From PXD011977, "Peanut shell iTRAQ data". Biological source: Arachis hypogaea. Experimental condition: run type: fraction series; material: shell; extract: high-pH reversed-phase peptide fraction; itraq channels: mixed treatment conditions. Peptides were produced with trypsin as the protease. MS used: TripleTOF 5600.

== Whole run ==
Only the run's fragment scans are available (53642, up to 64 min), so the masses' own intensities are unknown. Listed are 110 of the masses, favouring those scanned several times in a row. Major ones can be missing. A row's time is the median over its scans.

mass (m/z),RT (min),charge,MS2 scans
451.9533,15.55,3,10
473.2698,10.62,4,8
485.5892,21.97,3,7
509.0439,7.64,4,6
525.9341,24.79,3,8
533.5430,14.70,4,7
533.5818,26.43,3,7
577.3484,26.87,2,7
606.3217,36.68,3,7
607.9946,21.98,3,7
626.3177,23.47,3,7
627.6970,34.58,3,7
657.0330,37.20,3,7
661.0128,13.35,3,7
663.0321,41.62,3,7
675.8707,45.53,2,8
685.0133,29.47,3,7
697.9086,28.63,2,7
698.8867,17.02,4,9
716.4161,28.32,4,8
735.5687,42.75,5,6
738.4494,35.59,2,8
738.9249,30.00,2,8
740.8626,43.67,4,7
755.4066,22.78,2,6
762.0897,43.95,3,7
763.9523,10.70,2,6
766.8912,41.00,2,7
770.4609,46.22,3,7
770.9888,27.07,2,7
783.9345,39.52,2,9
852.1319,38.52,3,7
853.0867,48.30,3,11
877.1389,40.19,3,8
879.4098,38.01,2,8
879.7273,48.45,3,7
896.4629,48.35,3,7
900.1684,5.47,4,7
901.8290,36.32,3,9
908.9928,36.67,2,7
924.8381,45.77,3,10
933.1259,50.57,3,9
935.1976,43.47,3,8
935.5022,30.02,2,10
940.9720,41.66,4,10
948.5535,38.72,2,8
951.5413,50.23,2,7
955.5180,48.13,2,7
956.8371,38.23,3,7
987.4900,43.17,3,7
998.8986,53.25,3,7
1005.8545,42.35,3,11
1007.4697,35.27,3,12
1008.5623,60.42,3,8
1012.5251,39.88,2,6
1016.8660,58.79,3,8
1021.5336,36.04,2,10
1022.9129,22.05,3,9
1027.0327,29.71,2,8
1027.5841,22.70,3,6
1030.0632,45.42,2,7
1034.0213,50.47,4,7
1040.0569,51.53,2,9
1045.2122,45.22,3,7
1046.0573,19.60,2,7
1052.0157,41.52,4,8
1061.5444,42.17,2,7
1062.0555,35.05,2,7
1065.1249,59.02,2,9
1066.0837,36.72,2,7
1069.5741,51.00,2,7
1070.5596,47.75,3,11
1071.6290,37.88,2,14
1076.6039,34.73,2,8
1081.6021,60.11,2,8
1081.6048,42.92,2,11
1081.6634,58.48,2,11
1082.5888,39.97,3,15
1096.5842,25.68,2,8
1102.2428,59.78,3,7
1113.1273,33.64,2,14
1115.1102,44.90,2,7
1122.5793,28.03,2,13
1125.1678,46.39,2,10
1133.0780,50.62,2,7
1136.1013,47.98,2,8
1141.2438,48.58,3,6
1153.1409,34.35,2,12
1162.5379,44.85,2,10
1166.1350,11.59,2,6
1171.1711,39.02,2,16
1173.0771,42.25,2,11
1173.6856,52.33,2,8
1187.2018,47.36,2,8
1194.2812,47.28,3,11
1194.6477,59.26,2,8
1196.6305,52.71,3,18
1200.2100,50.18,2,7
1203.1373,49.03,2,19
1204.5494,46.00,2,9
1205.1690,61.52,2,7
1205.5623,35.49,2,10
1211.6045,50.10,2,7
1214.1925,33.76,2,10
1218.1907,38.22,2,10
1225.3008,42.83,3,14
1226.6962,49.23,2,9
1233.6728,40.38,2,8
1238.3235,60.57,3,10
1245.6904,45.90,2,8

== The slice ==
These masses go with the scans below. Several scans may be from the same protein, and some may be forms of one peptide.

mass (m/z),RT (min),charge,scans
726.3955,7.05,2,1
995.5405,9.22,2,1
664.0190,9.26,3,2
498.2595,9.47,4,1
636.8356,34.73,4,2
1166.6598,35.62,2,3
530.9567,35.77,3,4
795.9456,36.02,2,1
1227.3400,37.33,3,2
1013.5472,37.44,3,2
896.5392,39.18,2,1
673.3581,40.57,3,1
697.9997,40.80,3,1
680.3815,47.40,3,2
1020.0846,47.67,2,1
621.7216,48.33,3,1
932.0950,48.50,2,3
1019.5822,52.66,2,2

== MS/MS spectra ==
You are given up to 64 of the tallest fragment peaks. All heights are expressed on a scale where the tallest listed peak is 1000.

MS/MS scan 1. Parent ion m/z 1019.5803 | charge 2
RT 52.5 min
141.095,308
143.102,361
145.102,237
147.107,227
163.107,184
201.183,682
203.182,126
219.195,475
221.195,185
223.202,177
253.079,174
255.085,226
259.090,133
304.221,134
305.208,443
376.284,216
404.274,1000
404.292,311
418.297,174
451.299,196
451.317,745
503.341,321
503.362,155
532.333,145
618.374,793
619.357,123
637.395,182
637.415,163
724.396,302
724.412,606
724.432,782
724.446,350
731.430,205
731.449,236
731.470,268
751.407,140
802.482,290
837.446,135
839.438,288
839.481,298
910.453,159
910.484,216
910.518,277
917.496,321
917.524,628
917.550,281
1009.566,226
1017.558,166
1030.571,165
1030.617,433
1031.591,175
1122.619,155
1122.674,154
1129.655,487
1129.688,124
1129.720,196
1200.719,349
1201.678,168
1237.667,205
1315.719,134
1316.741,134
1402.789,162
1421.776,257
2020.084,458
Candidate sequences:
* [+304.2054]-VVDLADIVANSWK[+304.2054] - 0.99
Source protein: Glyceraldehyde-3-phosphate dehydrogenase (F8UX79)
Annotation:
141.095,308 (?)
143.102,361 (?)
145.102,237 (?)
147.107,227 (?)
163.107,184 (?)
201.183,682 (?)
203.182,126 (?)
219.195,475 (?)
221.195,185 (?)
223.202,177 (?)
253.079,174 (?)
255.085,226 (?)
259.090,133 (?)
304.221,134 (?)
305.208,443 (?)
376.284,216 (a1)
404.274,1000 (b1)
404.292,311 (?)
418.297,174 (?)
451.299,196 (?)
451.317,745 (y1)
503.341,321 (b2)
503.362,155 (?)
532.333,145 (?)
618.374,793 (b3)
619.357,123 (?)
637.395,182 (y2)
637.415,163 (?)
724.396,302 (?)
724.412,606 (?)
724.432,782 (y3)
724.446,350 (?)
731.430,205 (?)
731.449,236 (?)
731.470,268 (b4)
751.407,140 (?)
802.482,290 (b5)
837.446,135 (?)
839.438,288 (?)
839.481,298 (?)
910.453,159 (?)
910.484,216 (?)
910.518,277 (?)
917.496,321 (?)
917.524,628 (b6)
917.550,281 (?)
1009.566,226 (?)
1017.558,166 (?)
1030.571,165 (?)
1030.617,433 (b7)
1031.591,175 (?)
1122.619,155 (?)
1122.674,154 (?)
1129.655,487 (?)
1129.688,124 (b8)
1129.720,196 (?)
1200.719,349 (b9)
1201.678,168 (?)
1237.667,205 (?)
1315.719,134 (?)
1316.741,134 (?)
1402.789,162 (y10-H2O)
1421.776,257 (?)
2020.084,458 (?)

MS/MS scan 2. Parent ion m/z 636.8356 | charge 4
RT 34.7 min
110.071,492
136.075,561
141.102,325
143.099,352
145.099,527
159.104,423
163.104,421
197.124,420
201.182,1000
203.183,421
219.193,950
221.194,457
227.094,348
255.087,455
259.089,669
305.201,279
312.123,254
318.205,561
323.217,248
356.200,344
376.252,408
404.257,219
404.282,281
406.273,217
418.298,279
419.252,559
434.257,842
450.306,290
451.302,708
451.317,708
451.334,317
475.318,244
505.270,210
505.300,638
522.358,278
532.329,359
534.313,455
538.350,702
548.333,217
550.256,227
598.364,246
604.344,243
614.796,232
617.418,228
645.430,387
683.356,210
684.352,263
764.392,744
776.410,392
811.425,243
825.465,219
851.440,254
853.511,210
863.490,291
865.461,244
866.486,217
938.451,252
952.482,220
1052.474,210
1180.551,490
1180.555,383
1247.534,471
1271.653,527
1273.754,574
Candidate sequences:
* [+304.2054]-EAMQSSNQLLDVAFAPSK[+304.2054] - 0.99
Source protein: Uroporphyrinogen-III synthase (Ahy_A07g034281, A0A445CBC0)
Annotation:
110.071,492 (?)
136.075,561 (?)
141.102,325 (?)
143.099,352 (?)
145.099,527 (?)
159.104,423 (?)
163.104,421 (?)
197.124,420 (?)
201.182,1000 (?)
203.183,421 (?)
219.193,950 (?)
221.194,457 (?)
227.094,348 (?)
255.087,455 (?)
259.089,669 (?)
305.201,279 (?)
312.123,254 (?)
318.205,561 (y3++)
323.217,248 (?)
356.200,344 (?)
376.252,408 (?)
404.257,219 (?)
404.282,281 (?)
406.273,217 (?)
418.298,279 (?)
419.252,559 (?)
434.257,842 (b1)
450.306,290 (?)
451.302,708 (?)
451.317,708 (y1)
451.334,317 (?)
475.318,244 (?)
505.270,210 (?)
505.300,638 (b2)
522.358,278 (?)
532.329,359 (?)
534.313,455 (?)
538.350,702 (y2)
548.333,217 (?)
550.256,227 (?)
598.364,246 (?)
604.344,243 (?)
614.796,232 (?)
617.418,228 (?)
645.430,387 (?)
683.356,210 (?)
684.352,263 (?)
764.392,744 (b4)
776.410,392 (?)
811.425,243 (?)
825.465,219 (?)
851.440,254 (?)
853.511,210 (y5)
863.490,291 (?)
865.461,244 (?)
866.486,217 (?)
938.451,252 (b6)
952.482,220 (?)
1052.474,210 (?)
1180.551,490 (?)
1180.555,383 (b8)
1247.534,471 (?)
1271.653,527 (?)
1273.754,574 (?)

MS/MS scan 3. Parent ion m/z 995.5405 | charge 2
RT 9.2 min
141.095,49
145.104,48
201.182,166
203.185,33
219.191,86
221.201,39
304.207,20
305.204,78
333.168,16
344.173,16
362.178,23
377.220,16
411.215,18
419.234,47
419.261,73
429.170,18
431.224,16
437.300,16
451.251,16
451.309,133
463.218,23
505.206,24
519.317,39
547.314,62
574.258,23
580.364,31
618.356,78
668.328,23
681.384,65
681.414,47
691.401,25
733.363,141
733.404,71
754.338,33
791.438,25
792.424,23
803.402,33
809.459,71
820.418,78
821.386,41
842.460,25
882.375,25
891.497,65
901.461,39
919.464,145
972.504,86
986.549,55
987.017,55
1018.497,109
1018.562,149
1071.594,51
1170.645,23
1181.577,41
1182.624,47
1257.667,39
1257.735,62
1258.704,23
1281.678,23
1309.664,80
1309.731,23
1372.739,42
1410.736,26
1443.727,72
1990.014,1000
Candidate sequences:
* [+304.2054]-NQADSVVYQTEK[+304.2054] - 0.99
Source protein: Uncharacterized protein (Ahy_B04g069270, A0A444ZC42)
Annotation:
141.095,49 (?)
145.104,48 (?)
201.182,166 (?)
203.185,33 (?)
219.191,86 (?)
221.201,39 (?)
304.207,20 (?)
305.204,78 (?)
333.168,16 (?)
344.173,16 (?)
362.178,23 (?)
377.220,16 (?)
411.215,18 (?)
419.234,47 (?)
419.261,73 (b1)
429.170,18 (?)
431.224,16 (?)
437.300,16 (?)
451.251,16 (?)
451.309,133 (y1)
463.218,23 (?)
505.206,24 (?)
519.317,39 (a2)
547.314,62 (b2)
574.258,23 (?)
580.364,31 (y2)
618.356,78 (b3)
668.328,23 (?)
681.384,65 (?)
681.414,47 (y3)
691.401,25 (?)
733.363,141 (?)
733.404,71 (?)
754.338,33 (?)
791.438,25 (?)
792.424,23 (a5)
803.402,33 (?)
809.459,71 (y4)
820.418,78 (b5)
821.386,41 (?)
842.460,25 (?)
882.375,25 (?)
891.497,65 (?)
901.461,39 (b6-H2O)
919.464,145 (b6)
972.504,86 (?)
986.549,55 (precursor-H2O++)
987.017,55 (precursor-NH3++)
1018.497,109 (?)
1018.562,149 (b7)
1071.594,51 (y6)
1170.645,23 (y7)
1181.577,41 (?)
1182.624,47 (?)
1257.667,39 (?)
1257.735,62 (?)
1258.704,23 (?)
1281.678,23 (a9)
1309.664,80 (b9)
1309.731,23 (?)
1372.739,42 (y9)
1410.736,26 (b10)
1443.727,72 (?)
1990.014,1000 (?)

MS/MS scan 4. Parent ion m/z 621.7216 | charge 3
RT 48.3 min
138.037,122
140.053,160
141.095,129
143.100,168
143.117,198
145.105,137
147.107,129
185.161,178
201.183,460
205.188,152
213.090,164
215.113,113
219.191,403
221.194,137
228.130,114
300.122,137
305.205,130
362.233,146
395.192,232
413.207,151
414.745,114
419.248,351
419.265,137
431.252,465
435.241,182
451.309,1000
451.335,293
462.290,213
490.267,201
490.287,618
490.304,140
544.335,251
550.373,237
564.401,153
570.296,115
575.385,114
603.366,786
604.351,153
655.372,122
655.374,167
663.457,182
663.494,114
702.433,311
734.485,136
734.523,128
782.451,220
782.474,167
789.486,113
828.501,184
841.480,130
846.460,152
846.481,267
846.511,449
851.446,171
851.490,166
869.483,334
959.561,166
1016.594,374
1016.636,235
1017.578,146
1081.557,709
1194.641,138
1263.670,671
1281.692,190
Candidate sequences:
* [+304.2054]-NALVSGLGLLGIK[+304.2054] - 0.98
Source protein: Protein RETICULATA-RELATED 1 (Ahy_B10g101376, A0A444WZF6)
Annotation:
138.037,122 (?)
140.053,160 (?)
141.095,129 (?)
143.100,168 (?)
143.117,198 (?)
145.105,137 (?)
147.107,129 (?)
185.161,178 (?)
201.183,460 (?)
205.188,152 (?)
213.090,164 (?)
215.113,113 (?)
219.191,403 (?)
221.194,137 (?)
228.130,114 (internal-GLG)
300.122,137 (?)
305.205,130 (?)
362.233,146 (?)
395.192,232 (?)
413.207,151 (?)
414.745,114 (?)
419.248,351 (b1)
419.265,137 (?)
431.252,465 (?)
435.241,182 (?)
451.309,1000 (y1)
451.335,293 (?)
462.290,213 (a2)
490.267,201 (?)
490.287,618 (b2)
490.304,140 (?)
544.335,251 (?)
550.373,237 (?)
564.401,153 (y2)
570.296,115 (?)
575.385,114 (a3)
603.366,786 (b3)
604.351,153 (?)
655.372,122 (?)
655.374,167 (?)
663.457,182 (?)
663.494,114 (?)
702.433,311 (b4)
734.485,136 (?)
734.523,128 (?)
782.451,220 (?)
782.474,167 (?)
789.486,113 (b5)
828.501,184 (b6-H2O)
841.480,130 (?)
846.460,152 (?)
846.481,267 (?)
846.511,449 (b6)
851.446,171 (?)
851.490,166 (?)
869.483,334 (?)
959.561,166 (b7)
1016.594,374 (b8)
1016.636,235 (?)
1017.578,146 (?)
1081.557,709 (?)
1194.641,138 (?)
1263.670,671 (?)
1281.692,190 (?)

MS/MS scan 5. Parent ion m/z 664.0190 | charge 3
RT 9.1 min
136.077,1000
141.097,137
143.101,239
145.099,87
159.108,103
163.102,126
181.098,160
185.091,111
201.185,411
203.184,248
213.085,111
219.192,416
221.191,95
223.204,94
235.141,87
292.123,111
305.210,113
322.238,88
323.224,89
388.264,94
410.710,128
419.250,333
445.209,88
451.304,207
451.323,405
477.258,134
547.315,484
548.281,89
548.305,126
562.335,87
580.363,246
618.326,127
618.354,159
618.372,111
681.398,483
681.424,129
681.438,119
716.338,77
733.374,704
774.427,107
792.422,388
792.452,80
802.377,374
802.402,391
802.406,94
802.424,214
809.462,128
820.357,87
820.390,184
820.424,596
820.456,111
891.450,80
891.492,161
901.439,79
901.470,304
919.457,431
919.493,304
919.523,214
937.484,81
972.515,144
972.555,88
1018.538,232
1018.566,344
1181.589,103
Same neutral mass as scan 3, in a different charge state and at about the same time. Recurring here: that scan's b1, b2, b3, b5, y2, y3 and y4.
Candidate sequences:
* [+304.2054]-NQADSVVYQTEK[+304.2054] - 0.99
Source protein: Uncharacterized protein (Ahy_B04g069270, A0A444ZC42)
Annotation:
136.077,1000 (Y immonium)
141.097,137 (?)
143.101,239 (?)
145.099,87 (?)
159.108,103 (?)
163.102,126 (?)
181.098,160 (?)
185.091,111 (?)
201.185,411 (?)
203.184,248 (?)
213.085,111 (?)
219.192,416 (?)
221.191,95 (?)
223.204,94 (?)
235.141,87 (?)
292.123,111 (?)
305.210,113 (cleaved tag)
322.238,88 (?)
323.224,89 (?)
388.264,94 (?)
410.710,128 (?)
419.250,333 (b1)
445.209,88 (?)
451.304,207 (?)
451.323,405 (y1)
477.258,134 (?)
547.315,484 (b2)
548.281,89 (?)
548.305,126 (?)
562.335,87 (?)
580.363,246 (y2)
618.326,127 (?)
618.354,159 (b3)
618.372,111 (?)
681.398,483 (y3)
681.424,129 (?)
681.438,119 (?)
716.338,77 (b4-NH3)
733.374,704 (b4)
774.427,107 (?)
792.422,388 (?)
792.452,80 (y4-NH3)
802.377,374 (?)
802.402,391 (b5-H2O)
802.406,94 (?)
802.424,214 (?)
809.462,128 (y4)
820.357,87 (?)
820.390,184 (?)
820.424,596 (b5)
820.456,111 (?)
891.450,80 (?)
891.492,161 (?)
901.439,79 (?)
901.470,304 (b6-H2O)
919.457,431 (?)
919.493,304 (b6)
919.523,214 (?)
937.484,81 (?)
972.515,144 (y5)
972.555,88 (?)
1018.538,232 (b7)
1018.566,344 (?)
1181.589,103 (b8)

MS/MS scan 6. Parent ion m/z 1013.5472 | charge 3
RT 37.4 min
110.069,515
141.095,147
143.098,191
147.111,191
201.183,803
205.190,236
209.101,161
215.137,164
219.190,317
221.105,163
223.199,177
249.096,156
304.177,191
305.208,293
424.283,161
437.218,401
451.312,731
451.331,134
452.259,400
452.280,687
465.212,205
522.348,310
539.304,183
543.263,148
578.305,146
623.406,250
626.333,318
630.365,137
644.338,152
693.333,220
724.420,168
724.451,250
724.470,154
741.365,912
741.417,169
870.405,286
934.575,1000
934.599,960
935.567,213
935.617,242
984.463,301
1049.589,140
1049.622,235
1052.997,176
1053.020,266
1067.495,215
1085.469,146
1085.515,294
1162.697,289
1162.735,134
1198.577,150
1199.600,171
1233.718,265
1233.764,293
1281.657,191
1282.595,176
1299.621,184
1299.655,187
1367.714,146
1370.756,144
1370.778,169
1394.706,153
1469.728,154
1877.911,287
Candidate sequences:
* [+304.2054]-FSSN[+0.9840]ENTLTLGAQHALDPLTTAK[+304.2054] - 0.99
Source protein: Mitochondrial outer membrane protein porin (Ahy_B04g073346, A0A444ZQB7)
Annotation:
110.069,515 (H immonium)
141.095,147 (?)
143.098,191 (?)
147.111,191 (?)
201.183,803 (?)
205.190,236 (?)
209.101,161 (internal-HA)
215.137,164 (internal-TL)
219.190,317 (?)
221.105,163 (?)
223.199,177 (?)
249.096,156 (?)
304.177,191 (?)
305.208,293 (cleaved tag)
424.283,161 (a1)
437.218,401 (?)
451.312,731 (y1)
451.331,134 (?)
452.259,400 (?)
452.280,687 (b1)
465.212,205 (?)
522.348,310 (y2)
539.304,183 (b2)
543.263,148 (?)
578.305,146 (?)
623.406,250 (y3)
626.333,318 (b3)
630.365,137 (?)
644.338,152 (?)
693.333,220 (?)
724.420,168 (?)
724.451,250 (y4)
724.470,154 (?)
741.365,912 (b4)
741.417,169 (y11-NH3++)
870.405,286 (b5)
934.575,1000 (?)
934.599,960 (y6)
935.567,213 (?)
935.617,242 (?)
984.463,301 (b6)
1049.589,140 (?)
1049.622,235 (y7)
1052.997,176 (?)
1053.020,266 (b17++)
1067.495,215 (b7-H2O)
1085.469,146 (?)
1085.515,294 (b7)
1162.697,289 (y8)
1162.735,134 (?)
1198.577,150 (b8)
1199.600,171 (b20-H2O++)
1233.718,265 (y9)
1233.764,293 (?)
1281.657,191 (?)
1282.595,176 (b9-NH3)
1299.621,184 (b9)
1299.655,187 (?)
1367.714,146 (?)
1370.756,144 (?)
1370.778,169 (y10)
1394.706,153 (b10-H2O)
1469.728,154 (b11)
1877.911,287 (?)

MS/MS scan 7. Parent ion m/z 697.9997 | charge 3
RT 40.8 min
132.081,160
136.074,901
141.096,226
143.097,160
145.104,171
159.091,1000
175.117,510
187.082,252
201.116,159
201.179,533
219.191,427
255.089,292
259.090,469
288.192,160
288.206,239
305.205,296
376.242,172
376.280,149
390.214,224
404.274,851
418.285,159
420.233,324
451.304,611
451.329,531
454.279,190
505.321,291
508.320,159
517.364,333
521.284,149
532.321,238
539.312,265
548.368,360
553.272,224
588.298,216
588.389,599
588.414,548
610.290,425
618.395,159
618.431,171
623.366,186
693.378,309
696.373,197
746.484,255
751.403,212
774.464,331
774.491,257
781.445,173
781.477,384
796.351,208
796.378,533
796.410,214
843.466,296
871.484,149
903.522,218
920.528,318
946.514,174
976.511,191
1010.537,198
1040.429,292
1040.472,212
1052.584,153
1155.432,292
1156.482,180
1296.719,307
Candidate sequences:
* [+304.2054]-VIAWYDN[+0.9840]EWGYSQR - 0.70
* [+304.2054]-VIAWYDNEWGYSQR picked at isotope +1 - 0.20
The 1 Da shift has two readings: isotope or deamidation.
Source protein: Glyceraldehyde-3-phosphate dehydrogenase (F8UX79)
Annotation (top candidate):
132.081,160 (?)
136.074,901 (Y immonium)
141.096,226 (?)
143.097,160 (?)
145.104,171 (?)
159.091,1000 (W immonium)
175.117,510 (y1)
187.082,252 (?)
201.116,159 (?)
201.179,533 (?)
219.191,427 (?)
255.089,292 (?)
259.090,469 (?)
288.192,160 (?)
288.206,239 (?)
305.205,296 (?)
376.242,172 (?)
376.280,149 (a1)
390.214,224 (y3)
404.274,851 (b1)
418.285,159 (?)
420.233,324 (?)
451.304,611 (?)
451.329,531 (?)
454.279,190 (?)
505.321,291 (?)
508.320,159 (?)
517.364,333 (b2)
521.284,149 (?)
532.321,238 (?)
539.312,265 (?)
548.368,360 (?)
553.272,224 (y4)
588.298,216 (?)
588.389,599 (?)
588.414,548 (b3)
610.290,425 (y5)
618.395,159 (?)
618.431,171 (?)
623.366,186 (?)
693.378,309 (?)
696.373,197 (?)
746.484,255 (a4)
751.403,212 (?)
774.464,331 (?)
774.491,257 (b4)
781.445,173 (?)
781.477,384 (?)
796.351,208 (?)
796.378,533 (y6)
796.410,214 (?)
843.466,296 (?)
871.484,149 (?)
903.522,218 (?)
920.528,318 (?)
946.514,174 (?)
976.511,191 (?)
1010.537,198 (?)
1040.429,292 (y8)
1040.472,212 (?)
1052.584,153 (b6)
1155.432,292 (?)
1156.482,180 (?)
1296.719,307 (?)

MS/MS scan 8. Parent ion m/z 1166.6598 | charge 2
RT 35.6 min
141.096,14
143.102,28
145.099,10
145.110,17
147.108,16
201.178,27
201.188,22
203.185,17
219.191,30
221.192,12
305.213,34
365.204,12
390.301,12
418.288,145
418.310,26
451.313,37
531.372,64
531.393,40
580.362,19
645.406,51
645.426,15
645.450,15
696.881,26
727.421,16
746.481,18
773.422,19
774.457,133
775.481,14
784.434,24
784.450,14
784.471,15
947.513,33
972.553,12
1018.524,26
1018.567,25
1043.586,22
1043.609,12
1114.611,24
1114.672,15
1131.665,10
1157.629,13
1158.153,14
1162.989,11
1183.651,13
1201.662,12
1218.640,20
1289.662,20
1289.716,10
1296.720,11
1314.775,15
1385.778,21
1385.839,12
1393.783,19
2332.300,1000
Candidate sequences:
* [+304.2054]-IINEPTAASLAYGFEK[+304.2054] - 0.99
Source protein: Uncharacterized protein (Ahy_B04g069270, A0A444ZC42)
Annotation:
141.096,14 (?)
143.102,28 (?)
145.099,10 (?)
145.110,17 (?)
147.108,16 (?)
201.178,27 (?)
201.188,22 (?)
203.185,17 (?)
219.191,30 (?)
221.192,12 (?)
305.213,34 (cleaved tag)
365.204,12 (?)
390.301,12 (a1)
418.288,145 (?)
418.310,26 (?)
451.313,37 (y1)
531.372,64 (b2)
531.393,40 (?)
580.362,19 (y2)
645.406,51 (?)
645.426,15 (b3)
645.450,15 (?)
696.881,26 (?)
727.421,16 (y3)
746.481,18 (?)
773.422,19 (?)
774.457,133 (b4)
775.481,14 (?)
784.434,24 (?)
784.450,14 (y4)
784.471,15 (?)
947.513,33 (y5)
972.553,12 (b6)
1018.524,26 (?)
1018.567,25 (y6)
1043.586,22 (?)
1043.609,12 (b7)
1114.611,24 (y7-NH3)
1114.672,15 (?)
1131.665,10 (?)
1157.629,13 (precursor-H2O++)
1158.153,14 (precursor-NH3++)
1162.989,11 (?)
1183.651,13 (b9-H2O)
1201.662,12 (b9)
1218.640,20 (?)
1289.662,20 (?)
1289.716,10 (y9)
1296.720,11 (?)
1314.775,15 (b10)
1385.778,21 (b11)
1385.839,12 (?)
1393.783,19 (?)
2332.300,1000 (precursor)

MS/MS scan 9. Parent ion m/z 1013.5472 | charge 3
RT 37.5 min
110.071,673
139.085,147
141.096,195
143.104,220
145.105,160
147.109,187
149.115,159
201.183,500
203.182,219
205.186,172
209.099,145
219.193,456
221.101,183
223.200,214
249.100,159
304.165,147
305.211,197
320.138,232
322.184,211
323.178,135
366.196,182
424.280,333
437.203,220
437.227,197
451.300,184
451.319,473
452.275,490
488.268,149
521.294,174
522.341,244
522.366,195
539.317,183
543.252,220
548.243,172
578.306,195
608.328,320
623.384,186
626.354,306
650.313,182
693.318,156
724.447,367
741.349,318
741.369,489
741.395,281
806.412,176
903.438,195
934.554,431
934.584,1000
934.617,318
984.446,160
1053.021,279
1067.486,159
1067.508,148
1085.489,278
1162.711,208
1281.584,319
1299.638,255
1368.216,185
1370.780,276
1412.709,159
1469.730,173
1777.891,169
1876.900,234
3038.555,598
The same precursor as scan 6 and at about the same time. The peaks in common include that scan's b9, b11, b17++, y1, y4, y6, y8 and y10.
Candidate sequences:
* [+304.2054]-FSSN[+0.9840]ENTLTLGAQHALDPLTTAK[+304.2054] - 0.98
Source protein: Mitochondrial outer membrane protein porin (Ahy_B04g073346, A0A444ZQB7)
Annotation:
110.071,673 (H immonium)
139.085,147 (?)
141.096,195 (?)
143.104,220 (?)
145.105,160 (?)
147.109,187 (?)
149.115,159 (?)
201.183,500 (?)
203.182,219 (?)
205.186,172 (?)
209.099,145 (?)
219.193,456 (?)
221.101,183 (?)
223.200,214 (?)
249.100,159 (?)
304.165,147 (?)
305.211,197 (cleaved tag)
320.138,232 (?)
322.184,211 (internal-HAL)
323.178,135 (?)
366.196,182 (?)
424.280,333 (a1)
437.203,220 (?)
437.227,197 (?)
451.300,184 (?)
451.319,473 (y1)
452.275,490 (b1)
488.268,149 (?)
521.294,174 (b2-H2O)
522.341,244 (?)
522.366,195 (?)
539.317,183 (b2)
543.252,220 (?)
548.243,172 (?)
578.306,195 (?)
608.328,320 (b3-H2O)
623.384,186 (?)
626.354,306 (b3)
650.313,182 (?)
693.318,156 (?)
724.447,367 (y4)
741.349,318 (?)
741.369,489 (b4)
741.395,281 (?)
806.412,176 (?)
903.438,195 (b14++)
934.554,431 (?)
934.584,1000 (y6)
934.617,318 (?)
984.446,160 (b6)
1053.021,279 (b17++)
1067.486,159 (b7-H2O)
1067.508,148 (?)
1085.489,278 (b7)
1162.711,208 (y8)
1281.584,319 (?)
1299.638,255 (b9)
1368.216,185 (?)
1370.780,276 (y10)
1412.709,159 (b10)
1469.730,173 (b11)
1777.891,169 (?)
1876.900,234 (b15)
3038.555,598 (?)

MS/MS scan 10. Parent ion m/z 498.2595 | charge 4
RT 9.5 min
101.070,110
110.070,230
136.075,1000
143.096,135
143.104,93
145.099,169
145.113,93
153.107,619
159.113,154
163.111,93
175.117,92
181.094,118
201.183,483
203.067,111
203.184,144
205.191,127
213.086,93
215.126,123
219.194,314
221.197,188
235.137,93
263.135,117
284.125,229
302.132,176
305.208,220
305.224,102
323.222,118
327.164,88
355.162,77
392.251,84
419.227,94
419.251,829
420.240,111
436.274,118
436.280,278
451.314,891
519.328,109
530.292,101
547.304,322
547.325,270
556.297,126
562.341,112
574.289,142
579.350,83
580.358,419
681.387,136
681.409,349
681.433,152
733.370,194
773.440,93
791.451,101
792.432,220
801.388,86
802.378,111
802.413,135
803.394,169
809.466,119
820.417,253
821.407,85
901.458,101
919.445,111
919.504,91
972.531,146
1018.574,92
The same neutral mass as scan 5, at another charge and at about the same time. Shared peaks include scan 5's b2, b4, b5, y1, y2, y3, y4 and y5.
Candidate sequences:
* [+304.2054]-NQADSVVYQTEK[+304.2054] - 0.99
Source protein: Uncharacterized protein (Ahy_B04g069270, A0A444ZC42)
Annotation:
101.070,110 (Q immonium)
110.070,230 (?)
136.075,1000 (Y immonium)
143.096,135 (?)
143.104,93 (?)
145.099,169 (?)
145.113,93 (?)
153.107,619 (?)
159.113,154 (?)
163.111,93 (?)
175.117,92 (?)
181.094,118 (?)
201.183,483 (?)
203.067,111 (internal-DS)
203.184,144 (?)
205.191,127 (?)
213.086,93 (?)
215.126,123 (?)
219.194,314 (?)
221.197,188 (?)
235.137,93 (?)
263.135,117 (internal-VY)
284.125,229 (internal-DSV-H2O)
302.132,176 (internal-DSV)
305.208,220 (?)
305.224,102 (?)
323.222,118 (?)
327.164,88 (?)
355.162,77 (?)
392.251,84 (?)
419.227,94 (?)
419.251,829 (b1)
420.240,111 (?)
436.274,118 (?)
436.280,278 (?)
451.314,891 (y1)
519.328,109 (a2)
530.292,101 (b2-NH3)
547.304,322 (b2)
547.325,270 (?)
556.297,126 (?)
562.341,112 (y2-H2O)
574.289,142 (?)
579.350,83 (?)
580.358,419 (y2)
681.387,136 (?)
681.409,349 (y3)
681.433,152 (?)
733.370,194 (b4)
773.440,93 (?)
791.451,101 (y4-H2O)
792.432,220 (y4-NH3)
801.388,86 (?)
802.378,111 (?)
802.413,135 (b5-H2O)
803.394,169 (b5-NH3)
809.466,119 (y4)
820.417,253 (b5)
821.407,85 (?)
901.458,101 (b6-H2O)
919.445,111 (?)
919.504,91 (?)
972.531,146 (y5)
1018.574,92 (?)

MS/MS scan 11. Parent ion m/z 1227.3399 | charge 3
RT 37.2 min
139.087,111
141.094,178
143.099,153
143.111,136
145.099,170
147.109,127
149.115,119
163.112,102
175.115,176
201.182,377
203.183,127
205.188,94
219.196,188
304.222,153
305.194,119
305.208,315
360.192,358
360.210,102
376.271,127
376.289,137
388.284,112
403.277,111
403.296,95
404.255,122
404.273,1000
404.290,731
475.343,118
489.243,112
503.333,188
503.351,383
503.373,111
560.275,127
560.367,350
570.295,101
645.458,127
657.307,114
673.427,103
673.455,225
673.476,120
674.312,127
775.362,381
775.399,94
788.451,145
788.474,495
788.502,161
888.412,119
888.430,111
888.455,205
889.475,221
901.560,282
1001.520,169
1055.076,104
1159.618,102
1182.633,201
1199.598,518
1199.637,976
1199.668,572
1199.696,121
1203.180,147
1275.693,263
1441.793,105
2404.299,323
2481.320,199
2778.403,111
Candidate sequences:
* [+304.2054]-VVGIDLGTTN[+0.9840]SAVAAMEGGK[+304.2054]PTIITNAEGQR - 0.70
* [+304.2054]-VVGIDLGTTNSAVAAMEGGK[+304.2054]PTIITNAEGQR picked at isotope +1 - 0.20
The 1 Da shift has two readings: isotope or deamidation.
Source protein: Uncharacterized protein (Ahy_B04g069270, A0A444ZC42)
Annotation (top candidate):
139.087,111 (?)
141.094,178 (?)
143.099,153 (?)
143.111,136 (?)
145.099,170 (?)
147.109,127 (?)
149.115,119 (?)
163.112,102 (?)
175.115,176 (y1)
201.182,377 (?)
203.183,127 (?)
205.188,94 (?)
219.196,188 (?)
304.222,153 (?)
305.194,119 (?)
305.208,315 (cleaved tag)
360.192,358 (y3)
360.210,102 (?)
376.271,127 (?)
376.289,137 (a1)
388.284,112 (?)
403.277,111 (?)
403.296,95 (?)
404.255,122 (?)
404.273,1000 (b1)
404.290,731 (?)
475.343,118 (a2)
489.243,112 (y4)
503.333,188 (?)
503.351,383 (b2)
503.373,111 (?)
560.275,127 (y5)
560.367,350 (b3)
570.295,101 (?)
645.458,127 (a4)
657.307,114 (y6-NH3)
673.427,103 (?)
673.455,225 (b4)
673.476,120 (?)
674.312,127 (y6)
775.362,381 (y7)
775.399,94 (?)
788.451,145 (?)
788.474,495 (b5)
788.502,161 (?)
888.412,119 (?)
888.430,111 (?)
888.455,205 (y8)
889.475,221 (?)
901.560,282 (b6)
1001.520,169 (y9)
1055.076,104 (?)
1159.618,102 (y20++)
1182.633,201 (y11-NH3)
1199.598,518 (?)
1199.637,976 (y11)
1199.668,572 (?)
1199.696,121 (?)
1203.180,147 (?)
1275.693,263 (b10)
1441.793,105 (?)
2404.299,323 (?)
2481.320,199 (b20)
2778.403,111 (?)

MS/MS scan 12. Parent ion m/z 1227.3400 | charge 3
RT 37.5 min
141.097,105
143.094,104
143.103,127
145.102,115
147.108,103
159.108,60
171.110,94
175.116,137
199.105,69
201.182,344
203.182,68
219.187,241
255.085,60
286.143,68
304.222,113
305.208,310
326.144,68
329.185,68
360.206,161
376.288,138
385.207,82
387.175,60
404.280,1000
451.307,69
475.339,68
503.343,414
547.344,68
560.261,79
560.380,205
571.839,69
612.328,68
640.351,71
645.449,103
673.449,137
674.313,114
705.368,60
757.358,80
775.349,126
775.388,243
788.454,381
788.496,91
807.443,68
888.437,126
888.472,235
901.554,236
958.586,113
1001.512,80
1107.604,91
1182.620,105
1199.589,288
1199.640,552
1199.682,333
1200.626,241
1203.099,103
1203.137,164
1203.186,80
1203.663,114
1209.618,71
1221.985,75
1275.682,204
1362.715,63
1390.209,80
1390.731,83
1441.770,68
Candidate sequences:
* [+304.2054]-VVGIDLGTTN[+0.9840]SAVAAMEGGK[+304.2054]PTIITNAEGQR - 0.85
* [+304.2054]-VVGIDLGTTNSAVAAMEGGK[+304.2054]PTIITNAEGQR picked at isotope +1 - 0.05
The 1 Da shift has two readings: isotope or deamidation.
Source protein: Uncharacterized protein (Ahy_B04g069270, A0A444ZC42)
Annotation (top candidate):
141.097,105 (?)
143.094,104 (?)
143.103,127 (?)
145.102,115 (?)
147.108,103 (?)
159.108,60 (?)
171.110,94 (?)
175.116,137 (y1)
199.105,69 (?)
201.182,344 (?)
203.182,68 (?)
219.187,241 (?)
255.085,60 (?)
286.143,68 (?)
304.222,113 (?)
305.208,310 (?)
326.144,68 (?)
329.185,68 (?)
360.206,161 (?)
376.288,138 (a1)
385.207,82 (internal-VGID)
387.175,60 (?)
404.280,1000 (b1)
451.307,69 (?)
475.339,68 (?)
503.343,414 (b2)
547.344,68 (internal-GGK[+304.2054])
560.261,79 (?)
560.380,205 (b3)
571.839,69 (?)
612.328,68 (?)
640.351,71 (?)
645.449,103 (?)
673.449,137 (b4)
674.313,114 (y6)
705.368,60 (?)
757.358,80 (y7-H2O)
775.349,126 (?)
775.388,243 (?)
788.454,381 (?)
788.496,91 (b5)
807.443,68 (?)
888.437,126 (y8)
888.472,235 (?)
901.554,236 (b6)
958.586,113 (b7)
1001.512,80 (y9)
1107.604,91 (?)
1182.620,105 (y11-NH3)
1199.589,288 (?)
1199.640,552 (y11)
1199.682,333 (?)
1200.626,241 (?)
1203.099,103 (?)
1203.137,164 (y21++)
1203.186,80 (?)
1203.663,114 (?)
1209.618,71 (?)
1221.985,75 (?)
1275.682,204 (b10)
1362.715,63 (b11)
1390.209,80 (y25++)
1390.731,83 (?)
1441.770,68 (?)

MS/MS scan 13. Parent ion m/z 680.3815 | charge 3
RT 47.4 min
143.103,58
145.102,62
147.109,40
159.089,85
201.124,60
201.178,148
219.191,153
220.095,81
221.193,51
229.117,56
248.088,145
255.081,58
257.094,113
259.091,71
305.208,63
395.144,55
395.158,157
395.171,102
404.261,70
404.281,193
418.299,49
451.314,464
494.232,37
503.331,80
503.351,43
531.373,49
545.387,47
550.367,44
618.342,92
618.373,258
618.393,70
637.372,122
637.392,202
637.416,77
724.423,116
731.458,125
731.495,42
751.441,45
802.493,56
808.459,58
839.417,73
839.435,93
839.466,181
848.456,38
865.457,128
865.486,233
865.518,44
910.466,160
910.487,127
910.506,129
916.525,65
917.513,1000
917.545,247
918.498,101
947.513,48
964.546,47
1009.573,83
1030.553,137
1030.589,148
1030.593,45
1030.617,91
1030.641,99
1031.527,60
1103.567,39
Compared with scan 1, the neutral mass is about 0.98 Da heavier. Shared peaks include scan 1's b3, b4, b5, b6, b7, y1, y2 and y3.
Candidate sequences:
* [+304.2054]-VVDLADIVAN[+0.9840]SWK[+304.2054] - 0.98
Source protein: Glyceraldehyde-3-phosphate dehydrogenase (F8UX79)
Annotation:
143.103,58 (?)
145.102,62 (?)
147.109,40 (?)
159.089,85 (W immonium)
201.124,60 (internal-DL-CO)
201.178,148 (?)
219.191,153 (?)
220.095,81 (?)
221.193,51 (?)
229.117,56 (internal-DL)
248.088,145 (?)
255.081,58 (?)
257.094,113 (?)
259.091,71 (?)
305.208,63 (cleaved tag)
395.144,55 (?)
395.158,157 (?)
395.171,102 (?)
404.261,70 (?)
404.281,193 (b1)
418.299,49 (?)
451.314,464 (y1)
494.232,37 (?)
503.331,80 (?)
503.351,43 (b2)
531.373,49 (?)
545.387,47 (?)
550.367,44 (?)
618.342,92 (?)
618.373,258 (b3)
618.393,70 (?)
637.372,122 (?)
637.392,202 (y2)
637.416,77 (?)
724.423,116 (y3)
731.458,125 (b4)
731.495,42 (?)
751.441,45 (?)
802.493,56 (b5)
808.459,58 (?)
839.417,73 (?)
839.435,93 (?)
839.466,181 (y4)
848.456,38 (?)
865.457,128 (?)
865.486,233 (?)
865.518,44 (?)
910.466,160 (?)
910.487,127 (y5)
910.506,129 (?)
916.525,65 (?)
917.513,1000 (b6)
917.545,247 (?)
918.498,101 (?)
947.513,48 (?)
964.546,47 (?)
1009.573,83 (y6)
1030.553,137 (?)
1030.589,148 (?)
1030.593,45 (?)
1030.617,91 (b7)
1030.641,99 (?)
1031.527,60 (?)
1103.567,39 (?)

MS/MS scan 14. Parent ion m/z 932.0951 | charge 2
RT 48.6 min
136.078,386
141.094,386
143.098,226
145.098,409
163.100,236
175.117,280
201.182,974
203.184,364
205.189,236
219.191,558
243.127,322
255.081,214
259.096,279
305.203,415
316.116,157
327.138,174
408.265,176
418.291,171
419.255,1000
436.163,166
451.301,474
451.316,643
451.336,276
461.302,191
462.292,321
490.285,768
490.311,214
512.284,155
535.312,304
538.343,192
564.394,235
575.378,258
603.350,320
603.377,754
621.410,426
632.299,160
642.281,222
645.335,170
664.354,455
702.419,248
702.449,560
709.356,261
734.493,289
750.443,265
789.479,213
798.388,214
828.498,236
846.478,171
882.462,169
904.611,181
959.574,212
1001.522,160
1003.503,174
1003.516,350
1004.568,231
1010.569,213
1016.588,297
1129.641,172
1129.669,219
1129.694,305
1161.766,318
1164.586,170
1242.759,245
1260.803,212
The same neutral mass as scan 4, in a different charge state and at about the same time. The peaks in common include scan 4's b2, b3, b4, b5, b7, b8, y1 and y2.
Candidate sequences:
* [+304.2054]-NALVSGLGLLGIK[+304.2054] - 0.99
Source protein: Protein RETICULATA-RELATED 1 (Ahy_B10g101376, A0A444WZF6)
Annotation:
136.078,386 (?)
141.094,386 (?)
143.098,226 (?)
145.098,409 (?)
163.100,236 (?)
175.117,280 (?)
201.182,974 (?)
203.184,364 (?)
205.189,236 (?)
219.191,558 (?)
243.127,322 (?)
255.081,214 (?)
259.096,279 (?)
305.203,415 (?)
316.116,157 (?)
327.138,174 (?)
408.265,176 (?)
418.291,171 (?)
419.255,1000 (b1)
436.163,166 (?)
451.301,474 (?)
451.316,643 (y1)
451.336,276 (?)
461.302,191 (?)
462.292,321 (a2)
490.285,768 (b2)
490.311,214 (?)
512.284,155 (?)
535.312,304 (?)
538.343,192 (?)
564.394,235 (y2)
575.378,258 (a3)
603.350,320 (?)
603.377,754 (b3)
621.410,426 (?)
632.299,160 (?)
642.281,222 (?)
645.335,170 (?)
664.354,455 (?)
702.419,248 (?)
702.449,560 (b4)
709.356,261 (?)
734.493,289 (?)
750.443,265 (?)
789.479,213 (b5)
798.388,214 (?)
828.498,236 (b6-H2O)
846.478,171 (?)
882.462,169 (?)
904.611,181 (y6)
959.574,212 (b7)
1001.522,160 (?)
1003.503,174 (?)
1003.516,350 (?)
1004.568,231 (?)
1010.569,213 (?)
1016.588,297 (b8)
1129.641,172 (?)
1129.669,219 (?)
1129.694,305 (b9)
1161.766,318 (y9)
1164.586,170 (?)
1242.759,245 (b10)
1260.803,212 (y10)

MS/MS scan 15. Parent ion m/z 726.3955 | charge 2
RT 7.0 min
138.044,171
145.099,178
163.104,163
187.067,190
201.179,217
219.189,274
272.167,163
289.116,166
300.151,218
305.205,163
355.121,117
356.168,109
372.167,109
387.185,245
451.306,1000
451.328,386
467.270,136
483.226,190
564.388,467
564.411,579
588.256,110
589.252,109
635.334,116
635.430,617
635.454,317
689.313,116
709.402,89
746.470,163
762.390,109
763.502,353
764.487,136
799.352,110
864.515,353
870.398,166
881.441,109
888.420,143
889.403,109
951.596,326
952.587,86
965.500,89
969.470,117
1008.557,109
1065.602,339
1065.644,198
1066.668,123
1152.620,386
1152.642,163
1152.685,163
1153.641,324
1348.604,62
Candidate sequences:
* DAISGGSTQAIK[+304.2054] - 0.99
Source protein: Uncharacterized protein (Ahy_B04g069270, A0A444ZC42)
Annotation:
138.044,171 (?)
145.099,178 (?)
163.104,163 (?)
187.067,190 (b2)
201.179,217 (?)
219.189,274 (?)
272.167,163 (?)
289.116,166 (?)
300.151,218 (b3)
305.205,163 (?)
355.121,117 (?)
356.168,109 (?)
372.167,109 (?)
387.185,245 (b4)
451.306,1000 (y1)
451.328,386 (?)
467.270,136 (?)
483.226,190 (b6-H2O)
564.388,467 (?)
564.411,579 (y2)
588.256,110 (b7)
589.252,109 (?)
635.334,116 (?)
635.430,617 (y3)
635.454,317 (?)
689.313,116 (b8)
709.402,89 (?)
746.470,163 (y4-NH3)
762.390,109 (?)
763.502,353 (y4)
764.487,136 (?)
799.352,110 (b9-H2O)
864.515,353 (?)
870.398,166 (b10-H2O)
881.441,109 (?)
888.420,143 (b10)
889.403,109 (?)
951.596,326 (y6)
952.587,86 (?)
965.500,89 (?)
969.470,117 (?)
1008.557,109 (?)
1065.602,339 (y8)
1065.644,198 (?)
1066.668,123 (?)
1152.620,386 (?)
1152.642,163 (y9)
1152.685,163 (?)
1153.641,324 (?)
1348.604,62 (?)

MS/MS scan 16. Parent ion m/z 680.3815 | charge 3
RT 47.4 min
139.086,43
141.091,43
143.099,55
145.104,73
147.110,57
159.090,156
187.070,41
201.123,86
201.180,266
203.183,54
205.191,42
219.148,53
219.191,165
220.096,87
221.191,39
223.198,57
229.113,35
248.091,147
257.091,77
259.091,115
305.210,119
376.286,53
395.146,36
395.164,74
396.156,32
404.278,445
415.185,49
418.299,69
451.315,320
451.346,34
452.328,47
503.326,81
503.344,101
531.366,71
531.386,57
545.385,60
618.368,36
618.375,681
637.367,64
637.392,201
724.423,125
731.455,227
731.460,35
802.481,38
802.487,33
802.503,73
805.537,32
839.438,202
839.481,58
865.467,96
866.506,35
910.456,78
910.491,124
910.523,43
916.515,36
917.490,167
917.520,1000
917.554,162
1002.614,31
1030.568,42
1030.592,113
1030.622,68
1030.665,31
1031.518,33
The same precursor as scan 13 and at about the same time. Recurring here: scan 13's b4, b5, b6, b7, y1, y2, y3 and y5.
Candidate sequences:
* [+304.2054]-VVDLADIVAN[+0.9840]SWK[+304.2054] - 0.99
Source protein: Glyceraldehyde-3-phosphate dehydrogenase (F8UX79)
Annotation:
139.086,43 (?)
141.091,43 (?)
143.099,55 (?)
145.104,73 (?)
147.110,57 (?)
159.090,156 (W immonium)
187.070,41 (internal-AD)
201.123,86 (?)
201.180,266 (?)
203.183,54 (?)
205.191,42 (?)
219.148,53 (?)
219.191,165 (?)
220.096,87 (?)
221.191,39 (?)
223.198,57 (?)
229.113,35 (?)
248.091,147 (?)
257.091,77 (?)
259.091,115 (?)
305.210,119 (cleaved tag)
376.286,53 (a1)
395.146,36 (?)
395.164,74 (?)
396.156,32 (?)
404.278,445 (b1)
415.185,49 (?)
418.299,69 (?)
451.315,320 (y1)
451.346,34 (?)
452.328,47 (?)
503.326,81 (?)
503.344,101 (b2)
531.366,71 (?)
531.386,57 (?)
545.385,60 (?)
618.368,36 (?)
618.375,681 (b3)
637.367,64 (?)
637.392,201 (y2)
724.423,125 (y3)
731.455,227 (?)
731.460,35 (b4)
802.481,38 (?)
802.487,33 (?)
802.503,73 (b5)
805.537,32 (?)
839.438,202 (y4)
839.481,58 (?)
865.467,96 (?)
866.506,35 (?)
910.456,78 (?)
910.491,124 (y5)
910.523,43 (?)
916.515,36 (?)
917.490,167 (?)
917.520,1000 (b6)
917.554,162 (?)
1002.614,31 (a7)
1030.568,42 (?)
1030.592,113 (?)
1030.622,68 (b7)
1030.665,31 (?)
1031.518,33 (?)

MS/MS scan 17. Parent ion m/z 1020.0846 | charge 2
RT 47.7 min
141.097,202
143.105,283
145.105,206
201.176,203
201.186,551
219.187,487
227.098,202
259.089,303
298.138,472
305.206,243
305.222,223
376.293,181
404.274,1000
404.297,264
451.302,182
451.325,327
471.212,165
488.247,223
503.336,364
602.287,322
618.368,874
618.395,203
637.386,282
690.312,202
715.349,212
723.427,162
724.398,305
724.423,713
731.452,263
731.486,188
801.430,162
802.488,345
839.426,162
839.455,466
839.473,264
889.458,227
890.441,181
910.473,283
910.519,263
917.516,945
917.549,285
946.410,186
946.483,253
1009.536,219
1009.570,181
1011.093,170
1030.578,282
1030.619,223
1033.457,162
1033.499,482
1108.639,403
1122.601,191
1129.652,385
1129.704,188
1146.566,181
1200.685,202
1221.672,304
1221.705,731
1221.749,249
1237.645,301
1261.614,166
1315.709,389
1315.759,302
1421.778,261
Same neutral mass as scan 13, in a different charge state and at about the same time. The peaks in common include scan 13's b6, b7, y1, y2, y3, y4, y5 and y6.
Candidate sequences:
* [+304.2054]-VVDLADIVAN[+0.9840]SWK[+304.2054] - 0.99
Source protein: Glyceraldehyde-3-phosphate dehydrogenase (F8UX79)
Annotation:
141.097,202 (?)
143.105,283 (?)
145.105,206 (?)
201.176,203 (?)
201.186,551 (?)
219.187,487 (?)
227.098,202 (?)
259.089,303 (?)
298.138,472 (?)
305.206,243 (?)
305.222,223 (?)
376.293,181 (a1)
404.274,1000 (b1)
404.297,264 (?)
451.302,182 (?)
451.325,327 (y1)
471.212,165 (?)
488.247,223 (?)
503.336,364 (b2)
602.287,322 (?)
618.368,874 (b3)
618.395,203 (?)
637.386,282 (y2)
690.312,202 (?)
715.349,212 (?)
723.427,162 (?)
724.398,305 (?)
724.423,713 (y3)
731.452,263 (b4)
731.486,188 (?)
801.430,162 (?)
802.488,345 (b5)
839.426,162 (?)
839.455,466 (y4)
839.473,264 (?)
889.458,227 (?)
890.441,181 (?)
910.473,283 (y5)
910.519,263 (?)
917.516,945 (b6)
917.549,285 (?)
946.410,186 (?)
946.483,253 (?)
1009.536,219 (?)
1009.570,181 (y6)
1011.093,170 (precursor-H2O++)
1030.578,282 (?)
1030.619,223 (b7)
1033.457,162 (?)
1033.499,482 (?)
1108.639,403 (?)
1122.601,191 (?)
1129.652,385 (b8)
1129.704,188 (?)
1146.566,181 (?)
1200.685,202 (b9)
1221.672,304 (?)
1221.705,731 (?)
1221.749,249 (?)
1237.645,301 (y8)
1261.614,166 (?)
1315.709,389 (?)
1315.759,302 (b10)
1421.778,261 (y10)

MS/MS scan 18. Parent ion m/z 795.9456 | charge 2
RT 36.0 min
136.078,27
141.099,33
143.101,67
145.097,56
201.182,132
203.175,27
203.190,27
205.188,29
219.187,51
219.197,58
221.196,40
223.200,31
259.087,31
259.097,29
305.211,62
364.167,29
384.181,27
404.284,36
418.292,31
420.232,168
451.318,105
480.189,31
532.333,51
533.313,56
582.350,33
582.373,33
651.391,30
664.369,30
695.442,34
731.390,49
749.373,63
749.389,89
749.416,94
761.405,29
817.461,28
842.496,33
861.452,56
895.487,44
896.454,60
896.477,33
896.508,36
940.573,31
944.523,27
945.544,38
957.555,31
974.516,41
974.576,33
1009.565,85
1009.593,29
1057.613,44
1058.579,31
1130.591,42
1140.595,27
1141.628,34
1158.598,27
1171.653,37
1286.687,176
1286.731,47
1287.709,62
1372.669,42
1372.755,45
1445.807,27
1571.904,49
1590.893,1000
Candidate sequences:
* [+304.2054]-DLTDFLMK[+304.2054] - 0.99
Source protein: a variant or close relative of Actin (Ahy_A10g048551, A0A445B5F8)
Annotation:
136.078,27 (?)
141.099,33 (?)
143.101,67 (?)
145.097,56 (?)
201.182,132 (?)
203.175,27 (?)
203.190,27 (?)
205.188,29 (?)
219.187,51 (?)
219.197,58 (?)
221.196,40 (?)
223.200,31 (?)
259.087,31 (?)
259.097,29 (?)
305.211,62 (cleaved tag)
364.167,29 (?)
384.181,27 (?)
404.284,36 (?)
418.292,31 (?)
420.232,168 (b1)
451.318,105 (y1)
480.189,31 (?)
532.333,51 (?)
533.313,56 (b2)
582.350,33 (y2)
582.373,33 (?)
651.391,30 (?)
664.369,30 (?)
695.442,34 (y3)
731.390,49 (b4-H2O)
749.373,63 (?)
749.389,89 (b4)
749.416,94 (?)
761.405,29 (?)
817.461,28 (?)
842.496,33 (y4)
861.452,56 (?)
895.487,44 (?)
896.454,60 (?)
896.477,33 (b5)
896.508,36 (?)
940.573,31 (?)
944.523,27 (?)
945.544,38 (?)
957.555,31 (y5)
974.516,41 (?)
974.576,33 (?)
1009.565,85 (b6)
1009.593,29 (?)
1057.613,44 (?)
1058.579,31 (y6)
1130.591,42 (?)
1140.595,27 (b7)
1141.628,34 (?)
1158.598,27 (?)
1171.653,37 (y7)
1286.687,176 (?)
1286.731,47 (?)
1287.709,62 (?)
1372.669,42 (?)
1372.755,45 (?)
1445.807,27 (?)
1571.904,49 (?)
1590.893,1000 (precursor)

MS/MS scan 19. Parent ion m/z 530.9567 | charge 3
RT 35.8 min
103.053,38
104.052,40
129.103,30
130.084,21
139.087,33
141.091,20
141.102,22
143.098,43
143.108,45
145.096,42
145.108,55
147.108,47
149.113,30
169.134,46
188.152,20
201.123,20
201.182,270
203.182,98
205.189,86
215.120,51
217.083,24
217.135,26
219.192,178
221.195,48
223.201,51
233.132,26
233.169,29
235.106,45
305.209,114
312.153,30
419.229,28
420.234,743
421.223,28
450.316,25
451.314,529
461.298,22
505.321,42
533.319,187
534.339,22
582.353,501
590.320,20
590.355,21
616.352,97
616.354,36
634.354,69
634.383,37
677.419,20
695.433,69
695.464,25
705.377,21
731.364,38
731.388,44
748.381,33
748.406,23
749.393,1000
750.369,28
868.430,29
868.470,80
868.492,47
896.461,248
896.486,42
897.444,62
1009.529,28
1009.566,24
The same neutral mass as scan 18, at another charge and at about the same time. Recurring here: scan 18's b1, b2, b4, b5, y1, y2 and y3.
Candidate sequences:
* [+304.2054]-DLTDFLMK[+304.2054] - 0.99
Source protein: a variant or close relative of Actin (Ahy_A10g048551, A0A445B5F8)
Annotation:
103.053,38 (?)
104.052,40 (M immonium)
129.103,30 (?)
130.084,21 (?)
139.087,33 (?)
141.091,20 (?)
141.102,22 (?)
143.098,43 (?)
143.108,45 (?)
145.096,42 (?)
145.108,55 (?)
147.108,47 (?)
149.113,30 (?)
169.134,46 (?)
188.152,20 (?)
201.123,20 (?)
201.182,270 (?)
203.182,98 (?)
205.189,86 (?)
215.120,51 (?)
217.083,24 (?)
217.135,26 (?)
219.192,178 (?)
221.195,48 (?)
223.201,51 (?)
233.132,26 (?)
233.169,29 (?)
235.106,45 (?)
305.209,114 (cleaved tag)
312.153,30 (?)
419.229,28 (?)
420.234,743 (b1)
421.223,28 (?)
450.316,25 (?)
451.314,529 (y1)
461.298,22 (?)
505.321,42 (a2)
533.319,187 (b2)
534.339,22 (?)
582.353,501 (y2)
590.320,20 (?)
590.355,21 (?)
616.352,97 (?)
616.354,36 (b3-H2O)
634.354,69 (?)
634.383,37 (?)
677.419,20 (?)
695.433,69 (y3)
695.464,25 (?)
705.377,21 (?)
731.364,38 (?)
731.388,44 (b4-H2O)
748.381,33 (?)
748.406,23 (?)
749.393,1000 (b4)
750.369,28 (?)
868.430,29 (?)
868.470,80 (a5)
868.492,47 (?)
896.461,248 (b5)
896.486,42 (?)
897.444,62 (?)
1009.529,28 (b6)
1009.566,24 (?)

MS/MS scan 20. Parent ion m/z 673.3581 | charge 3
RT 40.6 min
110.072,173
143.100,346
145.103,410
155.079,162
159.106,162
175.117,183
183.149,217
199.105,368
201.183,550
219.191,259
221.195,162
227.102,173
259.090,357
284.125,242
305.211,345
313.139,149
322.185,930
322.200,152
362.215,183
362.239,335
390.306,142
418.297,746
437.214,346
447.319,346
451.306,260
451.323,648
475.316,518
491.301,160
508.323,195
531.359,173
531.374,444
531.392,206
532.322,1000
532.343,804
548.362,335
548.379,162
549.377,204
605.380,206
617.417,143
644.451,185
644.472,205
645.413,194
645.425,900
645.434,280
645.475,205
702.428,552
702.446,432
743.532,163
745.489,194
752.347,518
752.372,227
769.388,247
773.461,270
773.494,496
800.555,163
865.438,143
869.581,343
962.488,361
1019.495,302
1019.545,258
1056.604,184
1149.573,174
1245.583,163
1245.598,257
Candidate sequences:
* [+304.2054]-GLGIGAPEGPISLDDFR - 0.99
Source protein: DYW domain-containing protein (Ahy_B04g071768, A0A444ZLK0)
Annotation:
110.072,173 (?)
143.100,346 (?)
145.103,410 (?)
155.079,162 (?)
159.106,162 (?)
175.117,183 (y1)
183.149,217 (?)
199.105,368 (?)
201.183,550 (?)
219.191,259 (?)
221.195,162 (?)
227.102,173 (?)
259.090,357 (?)
284.125,242 (internal-PEG)
305.211,345 (cleaved tag)
313.139,149 (?)
322.185,930 (y2)
322.200,152 (?)
362.215,183 (?)
362.239,335 (b1)
390.306,142 (?)
418.297,746 (?)
437.214,346 (y3)
447.319,346 (a2)
451.306,260 (?)
451.323,648 (?)
475.316,518 (b2)
491.301,160 (?)
508.323,195 (?)
531.359,173 (?)
531.374,444 (?)
531.392,206 (?)
532.322,1000 (?)
532.343,804 (b3)
548.362,335 (?)
548.379,162 (?)
549.377,204 (?)
605.380,206 (?)
617.417,143 (?)
644.451,185 (?)
644.472,205 (?)
645.413,194 (?)
645.425,900 (b4)
645.434,280 (?)
645.475,205 (?)
702.428,552 (?)
702.446,432 (b5)
743.532,163 (?)
745.489,194 (a6)
752.347,518 (y6)
752.372,227 (?)
769.388,247 (?)
773.461,270 (?)
773.494,496 (b6)
800.555,163 (?)
865.438,143 (y7)
869.581,343 (?)
962.488,361 (y8)
1019.495,302 (?)
1019.545,258 (?)
1056.604,184 (b9)
1149.573,174 (?)
1245.583,163 (?)
1245.598,257 (y11)

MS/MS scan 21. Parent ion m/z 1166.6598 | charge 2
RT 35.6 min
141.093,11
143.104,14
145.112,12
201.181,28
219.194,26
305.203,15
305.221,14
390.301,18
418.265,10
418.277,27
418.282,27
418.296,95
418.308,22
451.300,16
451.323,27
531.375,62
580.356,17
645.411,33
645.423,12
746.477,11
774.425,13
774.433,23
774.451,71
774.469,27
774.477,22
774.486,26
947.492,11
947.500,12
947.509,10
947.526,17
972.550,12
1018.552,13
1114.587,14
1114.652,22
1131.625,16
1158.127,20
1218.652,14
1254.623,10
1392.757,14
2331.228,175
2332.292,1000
Same precursor as scan 8 and at about the same time. Shared peaks include scan 8's b2, b3, b4, b6, y1, y2, y5 and y6.
Candidate sequences:
* [+304.2054]-IINEPTAASLAYGFEK[+304.2054] - 0.99
Source protein: Uncharacterized protein (Ahy_B04g069270, A0A444ZC42)
Annotation:
141.093,11 (?)
143.104,14 (?)
145.112,12 (?)
201.181,28 (?)
219.194,26 (?)
305.203,15 (?)
305.221,14 (?)
390.301,18 (a1)
418.265,10 (?)
418.277,27 (?)
418.282,27 (?)
418.296,95 (b1)
418.308,22 (?)
451.300,16 (?)
451.323,27 (y1)
531.375,62 (b2)
580.356,17 (y2)
645.411,33 (?)
645.423,12 (b3)
746.477,11 (?)
774.425,13 (?)
774.433,23 (?)
774.451,71 (?)
774.469,27 (b4)
774.477,22 (?)
774.486,26 (?)
947.492,11 (?)
947.500,12 (?)
947.509,10 (y5)
947.526,17 (?)
972.550,12 (b6)
1018.552,13 (y6)
1114.587,14 (y7-NH3)
1114.652,22 (b8)
1131.625,16 (y7)
1158.127,20 (precursor-NH3++)
1218.652,14 (y8)
1254.623,10 (?)
1392.757,14 (?)
2331.228,175 (?)
2332.292,1000 (precursor)

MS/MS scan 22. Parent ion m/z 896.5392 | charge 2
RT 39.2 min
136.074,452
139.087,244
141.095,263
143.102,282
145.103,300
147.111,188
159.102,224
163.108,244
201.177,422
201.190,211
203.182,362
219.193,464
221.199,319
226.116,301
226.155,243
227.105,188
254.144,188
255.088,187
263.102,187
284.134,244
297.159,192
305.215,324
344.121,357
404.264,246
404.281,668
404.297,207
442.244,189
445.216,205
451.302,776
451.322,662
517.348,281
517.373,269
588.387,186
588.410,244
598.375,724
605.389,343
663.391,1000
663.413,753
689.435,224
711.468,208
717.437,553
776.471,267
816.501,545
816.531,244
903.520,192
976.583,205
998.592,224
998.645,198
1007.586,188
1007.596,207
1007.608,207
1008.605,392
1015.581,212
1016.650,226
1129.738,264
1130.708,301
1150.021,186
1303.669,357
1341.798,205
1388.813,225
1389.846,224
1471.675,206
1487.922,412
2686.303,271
Candidate sequences:
* [+304.2054]-VLAEVSLLPDK[+304.2054] - 0.99
Source protein: FG-GAP repeat-containing protein (Ahy_B05g079284, A0A444Z9E2)
Annotation:
136.074,452 (?)
139.087,244 (?)
141.095,263 (?)
143.102,282 (?)
145.103,300 (?)
147.111,188 (?)
159.102,224 (?)
163.108,244 (?)
201.177,422 (?)
201.190,211 (?)
203.182,362 (?)
219.193,464 (?)
221.199,319 (?)
226.116,301 (?)
226.155,243 (?)
227.105,188 (?)
254.144,188 (?)
255.088,187 (?)
263.102,187 (?)
284.134,244 (?)
297.159,192 (?)
305.215,324 (?)
344.121,357 (?)
404.264,246 (?)
404.281,668 (b1)
404.297,207 (?)
442.244,189 (?)
445.216,205 (?)
451.302,776 (?)
451.322,662 (y1)
517.348,281 (?)
517.373,269 (b2)
588.387,186 (?)
588.410,244 (b3)
598.375,724 (?)
605.389,343 (?)
663.391,1000 (y3)
663.413,753 (?)
689.435,224 (?)
711.468,208 (?)
717.437,553 (b4)
776.471,267 (y4)
816.501,545 (b5)
816.531,244 (?)
903.520,192 (b6)
976.583,205 (y6)
998.592,224 (b7-H2O)
998.645,198 (?)
1007.586,188 (?)
1007.596,207 (?)
1007.608,207 (?)
1008.605,392 (?)
1015.581,212 (?)
1016.650,226 (?)
1129.738,264 (?)
1130.708,301 (?)
1150.021,186 (?)
1303.669,357 (?)
1341.798,205 (b10)
1388.813,225 (y10)
1389.846,224 (?)
1471.675,206 (?)
1487.922,412 (?)
2686.303,271 (?)

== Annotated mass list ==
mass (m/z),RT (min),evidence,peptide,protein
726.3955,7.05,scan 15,DAISGGSTQAIK[+304.2054],Uncharacterized protein (A0A444ZC42)
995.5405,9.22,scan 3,[+304.2054]-NQADSVVYQTEK[+304.2054],Uncharacterized protein (A0A444ZC42)
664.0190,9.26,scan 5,[+304.2054]-NQADSVVYQTEK[+304.2054],Uncharacterized protein (A0A444ZC42)
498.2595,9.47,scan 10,[+304.2054]-NQADSVVYQTEK[+304.2054],Uncharacterized protein (A0A444ZC42)
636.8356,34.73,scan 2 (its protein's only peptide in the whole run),[+304.2054]-EAMQSSNQLLDVAFAPSK[+304.2054],Uroporphyrinogen-III synthase (A0A445CBC0) (rests on one peptide)
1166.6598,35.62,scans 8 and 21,[+304.2054]-IINEPTAASLAYGFEK[+304.2054],Uncharacterized protein (A0A444ZC42)
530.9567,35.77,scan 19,[+304.2054]-DLTDFLMK[+304.2054],a variant or close relative of Actin (A0A445B5F8)
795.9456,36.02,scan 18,[+304.2054]-DLTDFLMK[+304.2054],a variant or close relative of Actin (A0A445B5F8)
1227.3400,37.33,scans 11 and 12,[+304.2054]-VVGIDLGTTN[+0.9840]SAVAAMEGGK[+304.2054]PTIITNAEGQR,Uncharacterized protein (A0A444ZC42)
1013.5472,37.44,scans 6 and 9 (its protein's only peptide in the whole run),[+304.2054]-FSSN[+0.9840]ENTLTLGAQHALDPLTTAK[+304.2054],Mitochondrial outer membrane protein porin (A0A444ZQB7) (rests on one peptide)
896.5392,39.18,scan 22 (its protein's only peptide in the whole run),[+304.2054]-VLAEVSLLPDK[+304.2054],FG-GAP repeat-containing protein (A0A444Z9E2) (rests on one peptide)
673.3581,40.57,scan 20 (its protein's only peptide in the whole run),[+304.2054]-GLGIGAPEGPISLDDFR,DYW domain-containing protein (A0A444ZLK0) (rests on one peptide)
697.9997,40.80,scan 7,[+304.2054]-VIAWYDN[+0.9840]EWGYSQR (uncertain),Glyceraldehyde-3-phosphate dehydrogenase (F8UX79)
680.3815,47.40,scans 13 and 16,[+304.2054]-VVDLADIVAN[+0.9840]SWK[+304.2054],Glyceraldehyde-3-phosphate dehydrogenase (F8UX79)
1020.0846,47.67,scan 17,[+304.2054]-VVDLADIVAN[+0.9840]SWK[+304.2054],Glyceraldehyde-3-phosphate dehydrogenase (F8UX79)
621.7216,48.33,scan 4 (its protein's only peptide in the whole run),[+304.2054]-NALVSGLGLLGIK[+304.2054],Protein RETICULATA-RELATED 1 (A0A444WZF6) (rests on one peptide)
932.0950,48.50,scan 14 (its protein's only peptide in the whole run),[+304.2054]-NALVSGLGLLGIK[+304.2054],Protein RETICULATA-RELATED 1 (A0A444WZF6) (rests on one peptide)
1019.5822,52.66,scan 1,[+304.2054]-VVDLADIVANSWK[+304.2054],Glyceraldehyde-3-phosphate dehydrogenase (F8UX79)

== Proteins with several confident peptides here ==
- Scans 1, 7, 13, 16 and 17: 2 peptides of Glyceraldehyde-3-phosphate dehydrogenase (F8UX79). These scans cover residues 379-405 of its 405 residues.
- Scans 3, 5, 8, 10, 11, 12, 15 and 21: 4 peptides of Uncharacterized protein (Ahy_B04g069270, A0A444ZC42). These scans cover residues 71-101, 235-250, 599-610 and 636-647 of its 842 residues.